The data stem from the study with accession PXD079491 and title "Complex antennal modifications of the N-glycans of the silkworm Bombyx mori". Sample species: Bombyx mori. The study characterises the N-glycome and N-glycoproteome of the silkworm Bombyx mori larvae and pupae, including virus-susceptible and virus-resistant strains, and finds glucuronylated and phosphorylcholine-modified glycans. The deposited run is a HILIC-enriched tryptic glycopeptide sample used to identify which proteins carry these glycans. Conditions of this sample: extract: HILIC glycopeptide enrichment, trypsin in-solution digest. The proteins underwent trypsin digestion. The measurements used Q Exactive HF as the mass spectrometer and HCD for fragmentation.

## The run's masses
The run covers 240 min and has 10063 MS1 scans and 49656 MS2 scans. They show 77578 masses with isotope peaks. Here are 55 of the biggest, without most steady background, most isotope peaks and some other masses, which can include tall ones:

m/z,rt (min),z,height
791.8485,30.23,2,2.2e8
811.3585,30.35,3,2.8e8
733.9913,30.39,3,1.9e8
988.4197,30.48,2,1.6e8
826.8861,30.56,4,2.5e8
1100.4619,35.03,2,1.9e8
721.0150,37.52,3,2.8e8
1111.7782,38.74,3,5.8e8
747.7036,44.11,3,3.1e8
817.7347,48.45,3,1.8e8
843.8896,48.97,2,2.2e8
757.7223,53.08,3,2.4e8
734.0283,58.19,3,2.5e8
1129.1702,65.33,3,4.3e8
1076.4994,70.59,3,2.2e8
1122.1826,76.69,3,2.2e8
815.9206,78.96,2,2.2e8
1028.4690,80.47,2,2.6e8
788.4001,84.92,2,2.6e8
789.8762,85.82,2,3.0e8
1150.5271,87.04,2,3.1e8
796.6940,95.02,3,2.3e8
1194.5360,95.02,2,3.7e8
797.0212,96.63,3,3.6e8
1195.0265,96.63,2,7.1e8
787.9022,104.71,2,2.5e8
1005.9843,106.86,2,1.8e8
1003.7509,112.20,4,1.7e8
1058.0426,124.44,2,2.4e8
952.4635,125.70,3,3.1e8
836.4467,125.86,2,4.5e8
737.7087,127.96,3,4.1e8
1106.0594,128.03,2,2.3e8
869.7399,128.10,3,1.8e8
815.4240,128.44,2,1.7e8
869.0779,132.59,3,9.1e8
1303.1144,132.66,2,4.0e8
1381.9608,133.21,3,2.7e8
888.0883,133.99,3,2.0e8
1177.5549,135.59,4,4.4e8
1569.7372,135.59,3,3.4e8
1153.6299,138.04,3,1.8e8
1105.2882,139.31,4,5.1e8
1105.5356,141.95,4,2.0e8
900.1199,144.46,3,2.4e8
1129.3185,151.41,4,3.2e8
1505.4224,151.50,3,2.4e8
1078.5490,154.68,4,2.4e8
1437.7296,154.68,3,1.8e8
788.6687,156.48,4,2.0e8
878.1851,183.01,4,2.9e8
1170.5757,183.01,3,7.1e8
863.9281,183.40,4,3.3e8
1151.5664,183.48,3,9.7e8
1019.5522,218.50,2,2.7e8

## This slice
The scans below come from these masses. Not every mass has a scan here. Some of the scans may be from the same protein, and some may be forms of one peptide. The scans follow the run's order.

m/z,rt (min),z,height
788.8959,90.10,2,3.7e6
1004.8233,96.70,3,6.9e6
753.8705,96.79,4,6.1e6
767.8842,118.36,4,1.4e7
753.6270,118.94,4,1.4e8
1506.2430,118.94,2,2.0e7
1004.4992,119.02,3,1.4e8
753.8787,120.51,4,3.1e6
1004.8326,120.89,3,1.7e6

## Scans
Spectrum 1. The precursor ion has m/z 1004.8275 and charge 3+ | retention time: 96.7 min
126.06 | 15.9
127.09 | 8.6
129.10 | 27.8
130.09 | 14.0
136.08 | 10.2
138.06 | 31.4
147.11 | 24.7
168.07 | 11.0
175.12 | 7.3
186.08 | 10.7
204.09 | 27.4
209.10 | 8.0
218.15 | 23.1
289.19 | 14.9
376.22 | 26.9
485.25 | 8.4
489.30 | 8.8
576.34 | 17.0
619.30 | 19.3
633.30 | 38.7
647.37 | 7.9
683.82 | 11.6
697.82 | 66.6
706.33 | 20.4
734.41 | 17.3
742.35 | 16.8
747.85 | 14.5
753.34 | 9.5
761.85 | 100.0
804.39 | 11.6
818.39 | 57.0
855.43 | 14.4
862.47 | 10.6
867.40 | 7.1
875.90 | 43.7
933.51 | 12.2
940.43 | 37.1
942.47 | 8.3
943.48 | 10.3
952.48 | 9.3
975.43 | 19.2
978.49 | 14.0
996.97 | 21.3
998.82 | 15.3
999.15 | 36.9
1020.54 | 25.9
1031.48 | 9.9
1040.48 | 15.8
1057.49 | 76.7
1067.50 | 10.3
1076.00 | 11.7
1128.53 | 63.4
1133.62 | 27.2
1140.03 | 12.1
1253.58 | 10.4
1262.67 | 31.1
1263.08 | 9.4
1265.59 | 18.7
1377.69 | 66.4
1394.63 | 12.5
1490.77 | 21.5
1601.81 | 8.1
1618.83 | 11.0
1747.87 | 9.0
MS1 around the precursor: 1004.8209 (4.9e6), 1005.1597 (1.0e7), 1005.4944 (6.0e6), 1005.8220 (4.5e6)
Assignments: y1-H2O at 129.10, y1-NH3 at 130.09, y1 at 147.11, int(AH) at 209.10, y2 at 218.15, y3 at 289.19, y4 at 376.22, b4 at 485.25, y5 at 489.30, y6 at 576.34, b11++ at 633.30, y7 at 647.37, b12++ at 697.82, y8 at 734.41, b6 at 742.35, b13-NH3++ at 753.34, b13++ at 761.85, b14++ at 818.39, b7 at 855.43, y9 at 862.47, b15-NH3++ at 867.40, b15++ at 875.90, y10 at 933.51, b16++ at 940.43, b8 at 942.47, y19++ at 978.49, b17++ at 996.97, parent-H2O+++ at 998.82, parent-NH3+++ at 999.15, y11 at 1020.54, b18-H2O++ at 1031.48, b18++ at 1040.48, b9 at 1057.49, b19-NH3++ at 1067.50, b19++ at 1076.00, b10 at 1128.53, y12 at 1133.62, b20++ at 1140.03, b23-H2O++ at 1253.58, y13 at 1262.67, b11 at 1265.59, y14 at 1377.69, b12 at 1394.63, y15 at 1490.77, y16-NH3 at 1601.81, y16 at 1618.83, y17 at 1747.87
Sequence: RQAEQELSDAHEQLN[Deamidated]ELSAQSASLSAAK [0.99]
From: Myosin heavy chain, muscle (A0A8R2QYX1)

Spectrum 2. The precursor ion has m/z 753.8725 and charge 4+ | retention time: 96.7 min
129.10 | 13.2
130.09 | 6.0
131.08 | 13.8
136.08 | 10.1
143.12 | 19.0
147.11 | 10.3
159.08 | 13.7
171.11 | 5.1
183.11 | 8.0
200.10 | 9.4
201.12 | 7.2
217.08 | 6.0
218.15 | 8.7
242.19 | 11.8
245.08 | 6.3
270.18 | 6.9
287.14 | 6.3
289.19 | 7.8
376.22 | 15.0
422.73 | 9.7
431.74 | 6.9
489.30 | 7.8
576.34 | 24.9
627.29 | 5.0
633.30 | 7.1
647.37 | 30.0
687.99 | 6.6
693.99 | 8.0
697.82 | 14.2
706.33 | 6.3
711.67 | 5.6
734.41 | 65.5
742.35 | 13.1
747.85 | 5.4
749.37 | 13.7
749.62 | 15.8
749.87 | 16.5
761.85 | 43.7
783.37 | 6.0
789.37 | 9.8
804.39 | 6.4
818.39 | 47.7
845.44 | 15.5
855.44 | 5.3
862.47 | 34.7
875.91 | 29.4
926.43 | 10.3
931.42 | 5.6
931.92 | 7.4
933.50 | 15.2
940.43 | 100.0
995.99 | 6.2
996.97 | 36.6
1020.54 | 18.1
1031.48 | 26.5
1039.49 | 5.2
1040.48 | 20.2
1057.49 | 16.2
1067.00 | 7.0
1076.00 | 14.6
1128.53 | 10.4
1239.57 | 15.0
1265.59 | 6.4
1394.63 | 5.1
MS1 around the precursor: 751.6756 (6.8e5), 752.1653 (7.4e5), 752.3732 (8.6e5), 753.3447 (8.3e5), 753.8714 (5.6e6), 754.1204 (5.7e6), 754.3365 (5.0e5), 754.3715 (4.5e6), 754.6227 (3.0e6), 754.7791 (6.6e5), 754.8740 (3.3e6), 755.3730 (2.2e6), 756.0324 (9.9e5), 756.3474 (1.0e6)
The same neutral mass as scan 1, at another charge and at about the same time. Shared peaks include scan 1's y4, y5, y6, y7, y8, y9, y10 and y11.
Assignments: y1-H2O at 129.10, y1-NH3 at 130.09, int(SA-CO) at 131.08, y1 at 147.11, int(SA) at 159.08, int(QA) at 200.10, y2-NH3 at 201.12, int(N[Deamidated]E-CO) at 217.08, y2 at 218.15, int(N[Deamidated]E) at 245.08, int(SAQ) at 287.14, y3 at 289.19, y4 at 376.22, y9-H2O++ at 422.73, y9++ at 431.74, y5 at 489.30, y6 at 576.34, b16+++ at 627.29, b11++ at 633.30, y7 at 647.37, b18+++ at 693.99, b12++ at 697.82, y8 at 734.41, b6 at 742.35, parent-H2O++++ at 749.37, parent-NH3++++ at 749.62, parent-NH3++++ M+1 at 749.87, b13++ at 761.85, b21+++ at 789.37, b14++ at 818.39, y9-NH3 at 845.44, b7 at 855.44, y9 at 862.47, b15++ at 875.91, b16-H2O++ at 931.42, b16-NH3++ at 931.92, y10 at 933.50, b16++ at 940.43, b17++ at 996.97, y11 at 1020.54, b18-H2O++ at 1031.48, b9-H2O at 1039.49, b18++ at 1040.48, b9 at 1057.49, b19-H2O++ at 1067.00, b19++ at 1076.00, b10 at 1128.53, b11 at 1265.59, b12 at 1394.63
Sequence: RQAEQELSDAHEQLN[Deamidated]ELSAQSASLSAAK [0.99]
From: Myosin heavy chain, muscle (A0A8R2QYX1)

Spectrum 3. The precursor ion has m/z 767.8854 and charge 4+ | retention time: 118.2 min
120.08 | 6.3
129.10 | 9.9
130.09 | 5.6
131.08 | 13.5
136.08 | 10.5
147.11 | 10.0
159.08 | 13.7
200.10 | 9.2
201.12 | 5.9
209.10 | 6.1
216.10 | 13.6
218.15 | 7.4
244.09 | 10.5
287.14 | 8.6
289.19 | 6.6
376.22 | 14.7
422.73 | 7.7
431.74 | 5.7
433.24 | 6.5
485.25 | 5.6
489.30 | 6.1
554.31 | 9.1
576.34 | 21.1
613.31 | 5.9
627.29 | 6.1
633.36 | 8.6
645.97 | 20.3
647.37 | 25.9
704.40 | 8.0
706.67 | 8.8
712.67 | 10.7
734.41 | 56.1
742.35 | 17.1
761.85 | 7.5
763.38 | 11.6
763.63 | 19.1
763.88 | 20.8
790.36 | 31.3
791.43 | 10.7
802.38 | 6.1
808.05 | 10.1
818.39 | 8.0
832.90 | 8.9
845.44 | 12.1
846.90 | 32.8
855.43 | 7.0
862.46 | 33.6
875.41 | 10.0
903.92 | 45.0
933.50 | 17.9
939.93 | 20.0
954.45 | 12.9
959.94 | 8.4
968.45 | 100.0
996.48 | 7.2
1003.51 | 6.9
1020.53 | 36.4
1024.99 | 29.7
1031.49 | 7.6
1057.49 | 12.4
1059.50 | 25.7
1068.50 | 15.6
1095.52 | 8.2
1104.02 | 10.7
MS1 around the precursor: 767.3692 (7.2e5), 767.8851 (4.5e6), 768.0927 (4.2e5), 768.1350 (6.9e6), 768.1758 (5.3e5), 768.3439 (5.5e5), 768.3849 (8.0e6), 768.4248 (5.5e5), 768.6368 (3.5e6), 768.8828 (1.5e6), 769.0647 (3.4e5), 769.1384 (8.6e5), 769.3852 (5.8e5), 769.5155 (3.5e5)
Compared with scan 2, this peptide measures about 56.05 Da heavier. Recurring here: that scan's y5, y6, y7, y8, y9, y9++, y10 and y11. Shifted by that mass, divided by the ion's charge: scan 2's b15++ to 903.92, b16++ to 968.45, b16+++ to 645.97, b17++ to 1024.99, b18++ to 1068.50.
Assignments: y1-H2O at 129.10, y1-NH3 at 130.09, int(SA-CO) at 131.08, y1 at 147.11, int(SA) at 159.08, int(QA) at 200.10, y2-NH3 at 201.12, int(QS) at 216.10, y2 at 218.15, int(NE) at 244.09, int(SAQ) at 287.14, y3 at 289.19, y4 at 376.22, y9-H2O++ at 422.73, y9++ at 431.74, b4 at 485.25, y5 at 489.30, y6 at 576.34, b5 at 613.31, b16+++ at 645.97, y7 at 647.37, b18+++ at 712.67, y8 at 734.41, b6 at 742.35, parent-H2O++++ at 763.38, parent-NH3++++ at 763.63, parent-NH3++++ M+1 at 763.88, b13++ at 790.36, b21+++ at 808.05, y9-NH3 at 845.44, b14++ at 846.90, b7 at 855.43, y9 at 862.46, b15++ at 903.92, y10 at 933.50, b16-NH3++ at 959.94, b16++ at 968.45, y11-NH3 at 1003.51, y11 at 1020.53, b17++ at 1024.99, b9 at 1057.49, b18-H2O++ at 1059.50, b18++ at 1068.50, b19-NH3++ at 1095.52, b19++ at 1104.02
Sequence: RQAEQELSDAH[Carbamidomethyl]EQLNELSAQSASLSAAK [0.60] / RQAEQELSDAHE[Carbamidomethyl]QLNELSAQSASLSAAK [0.10] / other [0.30]
From: Myosin heavy chain, muscle (A0A8R2QYX1), if the peptide is right

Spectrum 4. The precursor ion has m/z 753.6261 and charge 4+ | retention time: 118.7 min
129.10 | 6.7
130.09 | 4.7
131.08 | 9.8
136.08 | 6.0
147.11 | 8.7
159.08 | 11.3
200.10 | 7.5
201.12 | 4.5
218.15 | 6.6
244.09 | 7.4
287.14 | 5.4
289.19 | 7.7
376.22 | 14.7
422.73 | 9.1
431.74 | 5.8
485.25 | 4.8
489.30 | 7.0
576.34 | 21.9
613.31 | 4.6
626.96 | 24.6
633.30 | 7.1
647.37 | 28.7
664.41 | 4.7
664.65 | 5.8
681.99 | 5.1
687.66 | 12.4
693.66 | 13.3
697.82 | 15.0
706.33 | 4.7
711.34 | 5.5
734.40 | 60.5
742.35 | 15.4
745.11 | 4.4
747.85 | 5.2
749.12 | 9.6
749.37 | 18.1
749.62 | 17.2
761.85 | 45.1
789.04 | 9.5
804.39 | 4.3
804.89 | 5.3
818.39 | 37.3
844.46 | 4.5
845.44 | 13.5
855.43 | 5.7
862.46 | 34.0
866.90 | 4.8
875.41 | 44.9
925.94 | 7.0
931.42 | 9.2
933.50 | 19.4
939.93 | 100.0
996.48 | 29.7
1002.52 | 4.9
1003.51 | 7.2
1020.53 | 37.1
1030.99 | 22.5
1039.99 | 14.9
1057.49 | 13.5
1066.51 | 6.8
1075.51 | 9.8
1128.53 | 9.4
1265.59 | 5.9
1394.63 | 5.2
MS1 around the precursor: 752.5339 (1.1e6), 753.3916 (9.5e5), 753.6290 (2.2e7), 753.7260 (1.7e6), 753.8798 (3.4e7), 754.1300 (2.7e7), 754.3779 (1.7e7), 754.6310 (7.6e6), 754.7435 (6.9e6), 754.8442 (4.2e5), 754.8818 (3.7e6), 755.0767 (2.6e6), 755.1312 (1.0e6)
Relative to scan 1, the neutral mass is about 0.99 Da lighter. The peaks in common include scan 1's y4, y5, y6, y7, y8, y9, y10 and y11. Shifted by that mass, divided by the ion's charge: scan 1's b15++ to 875.41, b16++ to 939.93, b17++ to 996.48, b18++ to 1039.99, b19++ to 1075.51.
Assignments: y1-H2O at 129.10, y1-NH3 at 130.09, int(SA-CO) at 131.08, y1 at 147.11, int(SA) at 159.08, int(QA) at 200.10, y2-NH3 at 201.12, y2 at 218.15, int(NE) at 244.09, int(SAQ) at 287.14, y3 at 289.19, y4 at 376.22, y9-H2O++ at 422.73, y9++ at 431.74, b4 at 485.25, y5 at 489.30, y6 at 576.34, b5 at 613.31, b16+++ at 626.96, b11++ at 633.30, y7 at 647.37, b17+++ at 664.65, b18+++ at 693.66, b12++ at 697.82, y8 at 734.40, b6 at 742.35, parent-H2O++++ at 749.12, parent-NH3++++ at 749.37, parent-NH3++++ M+1 at 749.62, b13++ at 761.85, b21+++ at 789.04, b14++ at 818.39, y9-H2O at 844.46, y9-NH3 at 845.44, b7 at 855.43, y9 at 862.46, b15-NH3++ at 866.90, b15++ at 875.41, b16-NH3++ at 931.42, y10 at 933.50, b16++ at 939.93, b17++ at 996.48, y11-H2O at 1002.52, y11-NH3 at 1003.51, y11 at 1020.53, b18-H2O++ at 1030.99, b18++ at 1039.99, b9 at 1057.49, b19-H2O++ at 1066.51, b19++ at 1075.51, b10 at 1128.53, b11 at 1265.59, b12 at 1394.63
Sequence: RQAEQELSDAHEQLNELSAQSASLSAAK [0.99]
From: Myosin heavy chain, muscle (A0A8R2QYX1)

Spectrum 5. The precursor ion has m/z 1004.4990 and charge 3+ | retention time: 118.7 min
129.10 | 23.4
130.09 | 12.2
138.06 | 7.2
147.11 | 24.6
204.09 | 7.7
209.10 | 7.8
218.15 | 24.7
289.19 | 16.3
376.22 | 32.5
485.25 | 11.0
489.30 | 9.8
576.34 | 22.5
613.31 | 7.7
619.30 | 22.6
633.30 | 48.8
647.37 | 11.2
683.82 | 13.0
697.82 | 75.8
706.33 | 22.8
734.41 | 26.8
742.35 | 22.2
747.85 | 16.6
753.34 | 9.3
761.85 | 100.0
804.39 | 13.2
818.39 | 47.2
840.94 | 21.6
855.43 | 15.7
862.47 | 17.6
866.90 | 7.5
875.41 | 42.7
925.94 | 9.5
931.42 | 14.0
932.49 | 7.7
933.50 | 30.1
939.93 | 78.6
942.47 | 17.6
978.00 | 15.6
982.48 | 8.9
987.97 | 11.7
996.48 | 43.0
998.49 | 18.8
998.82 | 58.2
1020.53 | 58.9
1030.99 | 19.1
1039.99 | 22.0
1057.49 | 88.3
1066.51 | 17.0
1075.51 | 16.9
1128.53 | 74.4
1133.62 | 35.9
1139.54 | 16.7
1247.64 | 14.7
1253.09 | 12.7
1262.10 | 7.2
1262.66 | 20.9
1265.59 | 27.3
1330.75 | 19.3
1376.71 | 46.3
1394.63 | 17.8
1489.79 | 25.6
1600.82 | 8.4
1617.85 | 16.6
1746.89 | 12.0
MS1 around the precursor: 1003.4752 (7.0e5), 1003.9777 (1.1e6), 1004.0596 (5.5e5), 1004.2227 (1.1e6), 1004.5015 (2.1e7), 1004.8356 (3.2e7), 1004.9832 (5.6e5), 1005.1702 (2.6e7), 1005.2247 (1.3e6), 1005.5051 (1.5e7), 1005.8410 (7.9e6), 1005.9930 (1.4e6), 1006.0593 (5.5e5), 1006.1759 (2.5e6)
Same neutral mass as scan 4, at another charge and at about the same time. The peaks in common include scan 4's y4, y5, y6, y7, y8, y9, y10 and y11.
Assignments: y1-H2O at 129.10, y1-NH3 at 130.09, y1 at 147.11, int(AH) at 209.10, y2 at 218.15, y3 at 289.19, y4 at 376.22, b4 at 485.25, y5 at 489.30, y6 at 576.34, b5 at 613.31, b11++ at 633.30, y7 at 647.37, b12++ at 697.82, y8 at 734.41, b6 at 742.35, b13-NH3++ at 753.34, b13++ at 761.85, b14++ at 818.39, b7 at 855.43, y9 at 862.47, b15-NH3++ at 866.90, b15++ at 875.41, b16-NH3++ at 931.42, y10 at 933.50, b16++ at 939.93, b8 at 942.47, y19++ at 978.00, b17-NH3++ at 987.97, b17++ at 996.48, parent-H2O+++ at 998.49, parent-NH3+++ at 998.82, y11 at 1020.53, b18-H2O++ at 1030.99, b18++ at 1039.99, b9 at 1057.49, b19-H2O++ at 1066.51, b19++ at 1075.51, b10 at 1128.53, y12 at 1133.62, b20++ at 1139.54, b23-H2O++ at 1253.09, b23++ at 1262.10, y13 at 1262.66, b11 at 1265.59, y14 at 1376.71, b12 at 1394.63, y15 at 1489.79, y16-NH3 at 1600.82, y16 at 1617.85, y17 at 1746.89
Sequence: RQAEQELSDAHEQLNELSAQSASLSAAK [0.99]
From: Myosin heavy chain, muscle (A0A8R2QYX1)

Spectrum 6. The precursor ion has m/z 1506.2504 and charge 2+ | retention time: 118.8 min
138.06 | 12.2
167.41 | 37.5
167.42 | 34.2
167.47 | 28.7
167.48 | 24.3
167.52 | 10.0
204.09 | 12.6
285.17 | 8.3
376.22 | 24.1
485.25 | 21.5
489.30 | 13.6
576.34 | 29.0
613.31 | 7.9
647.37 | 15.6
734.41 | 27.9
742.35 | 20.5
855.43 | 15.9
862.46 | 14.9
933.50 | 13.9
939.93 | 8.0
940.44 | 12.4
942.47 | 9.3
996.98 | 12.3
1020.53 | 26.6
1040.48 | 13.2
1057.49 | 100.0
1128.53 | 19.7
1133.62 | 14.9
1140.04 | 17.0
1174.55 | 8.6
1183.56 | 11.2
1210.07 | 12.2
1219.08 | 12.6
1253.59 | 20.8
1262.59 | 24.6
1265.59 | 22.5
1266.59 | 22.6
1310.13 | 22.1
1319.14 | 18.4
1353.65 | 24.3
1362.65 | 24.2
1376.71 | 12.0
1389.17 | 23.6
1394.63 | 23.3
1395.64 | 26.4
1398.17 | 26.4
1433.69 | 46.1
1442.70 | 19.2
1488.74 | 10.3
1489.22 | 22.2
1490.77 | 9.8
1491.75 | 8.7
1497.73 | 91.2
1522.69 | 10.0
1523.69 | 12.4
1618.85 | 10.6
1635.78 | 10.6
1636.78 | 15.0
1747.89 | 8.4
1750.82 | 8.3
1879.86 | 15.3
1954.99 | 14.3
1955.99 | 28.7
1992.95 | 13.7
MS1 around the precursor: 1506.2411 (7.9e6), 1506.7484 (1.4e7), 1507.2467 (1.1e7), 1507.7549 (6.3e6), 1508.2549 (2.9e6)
The same neutral mass as scan 4, in a different charge state and at about the same time. Recurring here: scan 4's y4, y5, y6, y7, y8, y9, y10 and y11.
Assignments: b2 at 285.17, y4 at 376.22, b4 at 485.25, y5 at 489.30, y6 at 576.34, b5 at 613.31, y7 at 647.37, y8 at 734.41, b6 at 742.35, b7 at 855.43, y9 at 862.46, y10 at 933.50, b16++ at 939.93, b16++ M+1 at 940.44, b8 at 942.47, y11 at 1020.53, b9 at 1057.49, b10 at 1128.53, y12 at 1133.62, b21-NH3++ at 1174.55, b22-NH3++ at 1210.07, b23-NH3++ at 1253.59, b11 at 1265.59, b11 M+1 at 1266.59, b24-NH3++ at 1310.13, b25-NH3++ at 1353.65, y14 at 1376.71, b26-NH3++ at 1389.17, b12 at 1394.63, b12 M+1 at 1395.64, parent-NH3++ at 1497.73, b13 at 1522.69, b13 M+1 at 1523.69, b14 at 1635.78, b14 M+1 at 1636.78, y19 at 1954.99, y19 M+1 at 1955.99
Sequence: RQAEQELSDAHEQLNELSAQSASLSAAK [0.99]
From: Myosin heavy chain, muscle (A0A8R2QYX1)

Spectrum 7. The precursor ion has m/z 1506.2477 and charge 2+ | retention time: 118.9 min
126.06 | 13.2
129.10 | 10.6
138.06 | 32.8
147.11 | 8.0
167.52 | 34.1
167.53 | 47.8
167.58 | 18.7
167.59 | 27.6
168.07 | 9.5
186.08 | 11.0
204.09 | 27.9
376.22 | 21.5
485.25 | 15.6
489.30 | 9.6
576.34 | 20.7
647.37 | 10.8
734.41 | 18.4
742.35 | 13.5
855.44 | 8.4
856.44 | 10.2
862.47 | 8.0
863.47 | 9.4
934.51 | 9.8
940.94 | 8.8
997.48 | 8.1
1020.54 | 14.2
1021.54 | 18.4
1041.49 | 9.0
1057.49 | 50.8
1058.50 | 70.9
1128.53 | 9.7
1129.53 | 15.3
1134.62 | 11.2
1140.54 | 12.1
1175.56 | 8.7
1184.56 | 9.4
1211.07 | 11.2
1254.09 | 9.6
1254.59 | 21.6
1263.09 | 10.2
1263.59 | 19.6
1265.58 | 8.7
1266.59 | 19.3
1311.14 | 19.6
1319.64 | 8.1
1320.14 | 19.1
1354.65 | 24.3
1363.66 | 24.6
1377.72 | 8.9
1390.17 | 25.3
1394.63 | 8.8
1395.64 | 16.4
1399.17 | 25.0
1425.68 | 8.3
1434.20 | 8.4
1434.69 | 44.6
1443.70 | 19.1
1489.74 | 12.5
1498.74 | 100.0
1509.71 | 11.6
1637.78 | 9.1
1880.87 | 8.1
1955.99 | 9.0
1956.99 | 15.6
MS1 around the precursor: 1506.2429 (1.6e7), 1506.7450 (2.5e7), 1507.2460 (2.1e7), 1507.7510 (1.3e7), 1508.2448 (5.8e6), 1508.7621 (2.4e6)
Same precursor as scan 6 and at about the same time. Shared peaks include that scan's b12, y4, y5, y6, y7, y8, y9 and y11.
Assignments: y1-H2O at 129.10, y1 at 147.11, y4 at 376.22, b4 at 485.25, y5 at 489.30, y6 at 576.34, y7 at 647.37, y8 at 734.41, b6 at 742.35, b7 at 855.44, y9 at 862.47, y11 at 1020.54, b9 at 1057.49, b10 at 1128.53, b11 at 1265.58, y25-H2O++ at 1319.64, y25-NH3++ at 1320.14, b12 at 1394.63
Sequence: RQAEQELSDAHEQLNELSAQSASLSAAK [0.99]
From: Myosin heavy chain, muscle (A0A8R2QYX1)

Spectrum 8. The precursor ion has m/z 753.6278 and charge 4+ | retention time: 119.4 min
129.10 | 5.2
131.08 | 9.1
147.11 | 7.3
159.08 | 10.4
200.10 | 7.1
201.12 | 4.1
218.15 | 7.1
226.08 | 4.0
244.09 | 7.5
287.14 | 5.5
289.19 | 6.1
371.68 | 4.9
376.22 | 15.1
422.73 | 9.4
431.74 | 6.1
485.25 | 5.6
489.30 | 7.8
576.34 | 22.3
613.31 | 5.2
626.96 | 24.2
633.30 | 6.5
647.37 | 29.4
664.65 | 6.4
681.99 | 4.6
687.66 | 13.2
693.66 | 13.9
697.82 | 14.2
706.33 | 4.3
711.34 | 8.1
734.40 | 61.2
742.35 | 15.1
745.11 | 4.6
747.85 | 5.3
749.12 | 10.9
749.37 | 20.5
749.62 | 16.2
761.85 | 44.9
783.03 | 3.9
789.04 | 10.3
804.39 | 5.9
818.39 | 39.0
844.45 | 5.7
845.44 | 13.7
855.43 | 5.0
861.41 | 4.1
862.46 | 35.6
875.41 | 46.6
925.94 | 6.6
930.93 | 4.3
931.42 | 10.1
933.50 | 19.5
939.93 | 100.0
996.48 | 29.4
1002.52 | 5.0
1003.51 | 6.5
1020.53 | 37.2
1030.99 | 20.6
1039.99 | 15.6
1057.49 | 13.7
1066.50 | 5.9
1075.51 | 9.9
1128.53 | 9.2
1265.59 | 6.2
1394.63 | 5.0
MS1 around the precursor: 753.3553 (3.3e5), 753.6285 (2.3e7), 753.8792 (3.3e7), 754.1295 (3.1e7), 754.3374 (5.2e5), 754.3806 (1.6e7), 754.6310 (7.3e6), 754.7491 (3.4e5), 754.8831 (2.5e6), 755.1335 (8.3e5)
The same neutral mass as scan 7, at another charge and at about the same time. The peaks in common include that scan's y1, y4, y5, y6, y7, y8, y9 and y11.
Assignments: y1-H2O at 129.10, int(SA-CO) at 131.08, y1 at 147.11, int(SA) at 159.08, int(QA) at 200.10, y2-NH3 at 201.12, y2 at 218.15, int(NE-H2O) at 226.08, int(NE) at 244.09, int(SAQ) at 287.14, y3 at 289.19, b6++ at 371.68, y4 at 376.22, y9-H2O++ at 422.73, y9++ at 431.74, b4 at 485.25, y5 at 489.30, y6 at 576.34, b5 at 613.31, b16+++ at 626.96, b11++ at 633.30, y7 at 647.37, b17+++ at 664.65, b18+++ at 693.66, b12++ at 697.82, y8 at 734.40, b6 at 742.35, parent-H2O++++ at 749.12, parent-NH3++++ at 749.37, parent-NH3++++ M+1 at 749.62, b13++ at 761.85, b21+++ at 789.04, b14++ at 818.39, y9-H2O at 844.45, y9-NH3 at 845.44, b7 at 855.43, y9 at 862.46, b15++ at 875.41, b16-H2O++ at 930.93, b16-NH3++ at 931.42, y10 at 933.50, b16++ at 939.93, b17++ at 996.48, y11-H2O at 1002.52, y11-NH3 at 1003.51, y11 at 1020.53, b18-H2O++ at 1030.99, b18++ at 1039.99, b9 at 1057.49, b19-H2O++ at 1066.50, b19++ at 1075.51, b10 at 1128.53, b11 at 1265.59, b12 at 1394.63
Sequence: RQAEQELSDAHEQLNELSAQSASLSAAK [0.99]
From: Myosin heavy chain, muscle (A0A8R2QYX1)

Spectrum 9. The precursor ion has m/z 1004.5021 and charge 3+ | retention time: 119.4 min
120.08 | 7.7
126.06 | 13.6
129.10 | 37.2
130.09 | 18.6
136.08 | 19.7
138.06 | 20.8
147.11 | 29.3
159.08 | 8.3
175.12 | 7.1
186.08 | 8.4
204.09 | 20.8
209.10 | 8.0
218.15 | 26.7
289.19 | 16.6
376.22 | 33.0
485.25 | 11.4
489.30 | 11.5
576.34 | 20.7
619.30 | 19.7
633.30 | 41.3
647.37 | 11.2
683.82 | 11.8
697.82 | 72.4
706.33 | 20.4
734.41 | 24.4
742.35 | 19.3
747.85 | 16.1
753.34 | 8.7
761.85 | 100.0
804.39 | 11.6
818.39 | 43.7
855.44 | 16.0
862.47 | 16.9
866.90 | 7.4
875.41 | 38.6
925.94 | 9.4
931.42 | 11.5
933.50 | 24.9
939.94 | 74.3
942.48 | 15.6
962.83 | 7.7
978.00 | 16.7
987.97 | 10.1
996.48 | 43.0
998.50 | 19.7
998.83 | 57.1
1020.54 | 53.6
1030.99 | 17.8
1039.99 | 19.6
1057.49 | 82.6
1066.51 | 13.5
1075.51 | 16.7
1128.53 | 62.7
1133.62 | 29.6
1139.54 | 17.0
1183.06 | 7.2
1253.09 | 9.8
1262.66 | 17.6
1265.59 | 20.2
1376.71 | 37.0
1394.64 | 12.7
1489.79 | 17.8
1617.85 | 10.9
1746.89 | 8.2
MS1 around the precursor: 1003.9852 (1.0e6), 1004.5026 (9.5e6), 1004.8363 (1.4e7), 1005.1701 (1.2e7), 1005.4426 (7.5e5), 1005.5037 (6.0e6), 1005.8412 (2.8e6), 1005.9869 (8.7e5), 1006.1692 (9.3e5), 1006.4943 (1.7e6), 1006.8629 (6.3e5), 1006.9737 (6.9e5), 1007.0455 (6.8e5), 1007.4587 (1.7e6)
Same neutral mass as scan 6, at another charge. Shared peaks include scan 6's y6, y7, y8, y9, y10, y11, y12 and y14.
Assignments: y1-H2O at 129.10, y1-NH3 at 130.09, y1 at 147.11, int(SA) at 159.08, int(AH) at 209.10, y2 at 218.15, y3 at 289.19, y4 at 376.22, b4 at 485.25, y5 at 489.30, y6 at 576.34, b11++ at 633.30, y7 at 647.37, b12++ at 697.82, y8 at 734.41, b6 at 742.35, b13-NH3++ at 753.34, b13++ at 761.85, b14++ at 818.39, b7 at 855.44, y9 at 862.47, b15-NH3++ at 866.90, b15++ at 875.41, b16-NH3++ at 931.42, y10 at 933.50, b16++ at 939.94, b8 at 942.48, y19++ at 978.00, b17-NH3++ at 987.97, b17++ at 996.48, parent-H2O+++ at 998.50, parent-NH3+++ at 998.83, y11 at 1020.54, b18-H2O++ at 1030.99, b18++ at 1039.99, b9 at 1057.49, b19-H2O++ at 1066.51, b19++ at 1075.51, b10 at 1128.53, y12 at 1133.62, b20++ at 1139.54, b21++ at 1183.06, b23-H2O++ at 1253.09, y13 at 1262.66, b11 at 1265.59, y14 at 1376.71, b12 at 1394.64, y15 at 1489.79, y16 at 1617.85, y17 at 1746.89
Sequence: RQAEQELSDAHEQLNELSAQSASLSAAK [0.99]
From: Myosin heavy chain, muscle (A0A8R2QYX1)

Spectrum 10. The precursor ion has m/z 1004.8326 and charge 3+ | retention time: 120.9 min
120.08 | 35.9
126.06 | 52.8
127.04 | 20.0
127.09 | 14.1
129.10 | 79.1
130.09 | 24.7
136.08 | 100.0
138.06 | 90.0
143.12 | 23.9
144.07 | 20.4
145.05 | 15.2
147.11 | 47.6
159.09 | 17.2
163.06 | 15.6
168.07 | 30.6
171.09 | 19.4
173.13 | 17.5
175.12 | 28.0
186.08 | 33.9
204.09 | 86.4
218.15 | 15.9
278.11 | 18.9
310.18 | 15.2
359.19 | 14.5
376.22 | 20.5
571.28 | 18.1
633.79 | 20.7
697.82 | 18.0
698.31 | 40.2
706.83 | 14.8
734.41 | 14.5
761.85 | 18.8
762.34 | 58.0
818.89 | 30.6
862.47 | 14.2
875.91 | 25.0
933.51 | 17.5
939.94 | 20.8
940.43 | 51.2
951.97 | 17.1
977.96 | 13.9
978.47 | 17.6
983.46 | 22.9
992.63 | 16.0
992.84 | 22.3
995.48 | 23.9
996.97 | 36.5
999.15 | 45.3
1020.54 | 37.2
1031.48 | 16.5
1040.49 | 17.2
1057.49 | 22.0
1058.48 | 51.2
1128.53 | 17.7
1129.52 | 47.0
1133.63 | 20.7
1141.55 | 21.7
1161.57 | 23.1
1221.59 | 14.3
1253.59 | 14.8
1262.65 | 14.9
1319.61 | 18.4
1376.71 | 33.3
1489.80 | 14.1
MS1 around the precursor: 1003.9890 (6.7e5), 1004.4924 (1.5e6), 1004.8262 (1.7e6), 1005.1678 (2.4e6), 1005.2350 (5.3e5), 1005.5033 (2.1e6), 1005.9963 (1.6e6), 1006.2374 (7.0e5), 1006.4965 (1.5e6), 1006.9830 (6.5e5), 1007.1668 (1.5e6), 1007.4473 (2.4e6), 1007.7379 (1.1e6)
Same neutral mass as scan 2, in a different charge state, but 24 min later. A modification may sit on another residue here, which would move the fragments between the two sites. The peaks in common include that scan's b18++, y1, y2, y4, y8, y9, y10 and y11.
Assignments: y1-H2O at 129.10, y1-NH3 at 130.09, y1 at 147.11, y2 at 218.15, y4-NH3 at 359.19, y4 at 376.22, b11++ at 633.79, b12++ at 698.31, y8 at 734.41, b13++ at 762.34, b14++ at 818.89, y9 at 862.47, b15++ at 875.91, y10 at 933.51, b16++ at 940.43, b17++ at 996.97, parent-NH3+++ at 999.15, y11 at 1020.54, b18-H2O++ at 1031.48, b18++ at 1040.49, b9 at 1058.48, b10 at 1129.52, y12 at 1133.63, b23-H2O++ at 1253.59, y14 at 1376.71, y15 at 1489.80
Sequence: RQ[Deamidated]AEQELSDAHEQLNELSAQSASLSAAK [0.55] / RQAEQ[Deamidated]ELSDAHEQLNELSAQSASLSAAK [0.35]
From: Myosin heavy chain, muscle (A0A8R2QYX1)

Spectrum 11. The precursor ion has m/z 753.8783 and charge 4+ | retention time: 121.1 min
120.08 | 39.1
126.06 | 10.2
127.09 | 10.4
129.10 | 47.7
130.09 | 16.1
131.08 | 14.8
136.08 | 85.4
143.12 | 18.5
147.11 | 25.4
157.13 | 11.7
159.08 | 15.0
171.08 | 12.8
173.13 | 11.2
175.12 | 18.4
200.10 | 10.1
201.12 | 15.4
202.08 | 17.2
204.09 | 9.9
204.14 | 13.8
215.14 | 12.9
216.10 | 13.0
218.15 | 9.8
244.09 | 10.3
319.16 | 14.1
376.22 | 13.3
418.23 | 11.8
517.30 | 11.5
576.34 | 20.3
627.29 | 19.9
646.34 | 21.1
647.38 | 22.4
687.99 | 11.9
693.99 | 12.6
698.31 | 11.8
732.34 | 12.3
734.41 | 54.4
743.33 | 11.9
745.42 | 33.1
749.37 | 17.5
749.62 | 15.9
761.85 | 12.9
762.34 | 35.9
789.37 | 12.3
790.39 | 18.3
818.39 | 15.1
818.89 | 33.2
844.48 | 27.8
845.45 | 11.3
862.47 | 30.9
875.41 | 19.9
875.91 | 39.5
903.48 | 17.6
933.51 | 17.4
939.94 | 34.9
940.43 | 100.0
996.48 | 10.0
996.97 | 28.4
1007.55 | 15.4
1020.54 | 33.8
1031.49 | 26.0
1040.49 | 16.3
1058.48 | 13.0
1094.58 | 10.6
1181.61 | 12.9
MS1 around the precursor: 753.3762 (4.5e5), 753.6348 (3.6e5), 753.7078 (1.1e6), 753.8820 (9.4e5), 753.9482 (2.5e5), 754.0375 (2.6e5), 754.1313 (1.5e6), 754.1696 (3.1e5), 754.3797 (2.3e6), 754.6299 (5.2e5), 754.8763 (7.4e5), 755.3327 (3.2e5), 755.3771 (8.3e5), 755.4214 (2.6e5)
Same precursor as scan 2, but 24 min later. A modification may sit on another residue here, which would move the fragments between the two sites. Shared peaks include scan 2's y2, y4, y6, y7, y8, y9, y10 and y11.
Assignments: y1-H2O at 129.10, y1-NH3 at 130.09, int(SA-CO) at 131.08, y1 at 147.11, int(SA) at 159.08, int(AQ) at 200.10, y2-NH3 at 201.12, int(QS) at 216.10, y2 at 218.15, int(NE) at 244.09, y4 at 376.22, y6 at 576.34, b16+++ at 627.29, y7 at 647.38, b18+++ at 693.99, b12++ at 698.31, y8 at 734.41, b6 at 743.33, parent-H2O++++ at 749.37, parent-NH3++++ at 749.62, b13++ at 762.34, b21+++ at 789.37, b14++ at 818.89, y9 at 862.47, b15++ at 875.91, y10 at 933.51, b16++ at 940.43, b17++ at 996.97, y11 at 1020.54, b18-H2O++ at 1031.49, b18++ at 1040.49, b9 at 1058.48
Sequence: RQ[Deamidated]AEQELSDAHEQLNELSAQSASLSAAK [0.50] / RQAEQ[Deamidated]ELSDAHEQLNELSAQSASLSAAK [0.45]
From: Myosin heavy chain, muscle (A0A8R2QYX1)

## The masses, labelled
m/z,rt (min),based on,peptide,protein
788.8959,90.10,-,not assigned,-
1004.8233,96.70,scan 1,RQAEQELSDAHEQLN[Deamidated]ELSAQSASLSAAK,"Myosin heavy chain, muscle (A0A8R2QYX1)"
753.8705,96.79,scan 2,RQAEQELSDAHEQLN[Deamidated]ELSAQSASLSAAK,"Myosin heavy chain, muscle (A0A8R2QYX1)"
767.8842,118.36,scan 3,RQAEQELSDAH[Carbamidomethyl]EQLNELSAQSASLSAAK (uncertain),"Myosin heavy chain, muscle (A0A8R2QYX1), if the peptide is right"
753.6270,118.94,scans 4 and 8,RQAEQELSDAHEQLNELSAQSASLSAAK,"Myosin heavy chain, muscle (A0A8R2QYX1)"
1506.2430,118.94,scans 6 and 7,RQAEQELSDAHEQLNELSAQSASLSAAK,"Myosin heavy chain, muscle (A0A8R2QYX1)"
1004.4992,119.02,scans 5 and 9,RQAEQELSDAHEQLNELSAQSASLSAAK,"Myosin heavy chain, muscle (A0A8R2QYX1)"
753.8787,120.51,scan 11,RQ[Deamidated]AEQELSDAHEQLNELSAQSASLSAAK (site uncertain),"Myosin heavy chain, muscle (A0A8R2QYX1)"
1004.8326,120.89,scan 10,RQ[Deamidated]AEQELSDAHEQLNELSAQSASLSAAK (site uncertain),"Myosin heavy chain, muscle (A0A8R2QYX1)"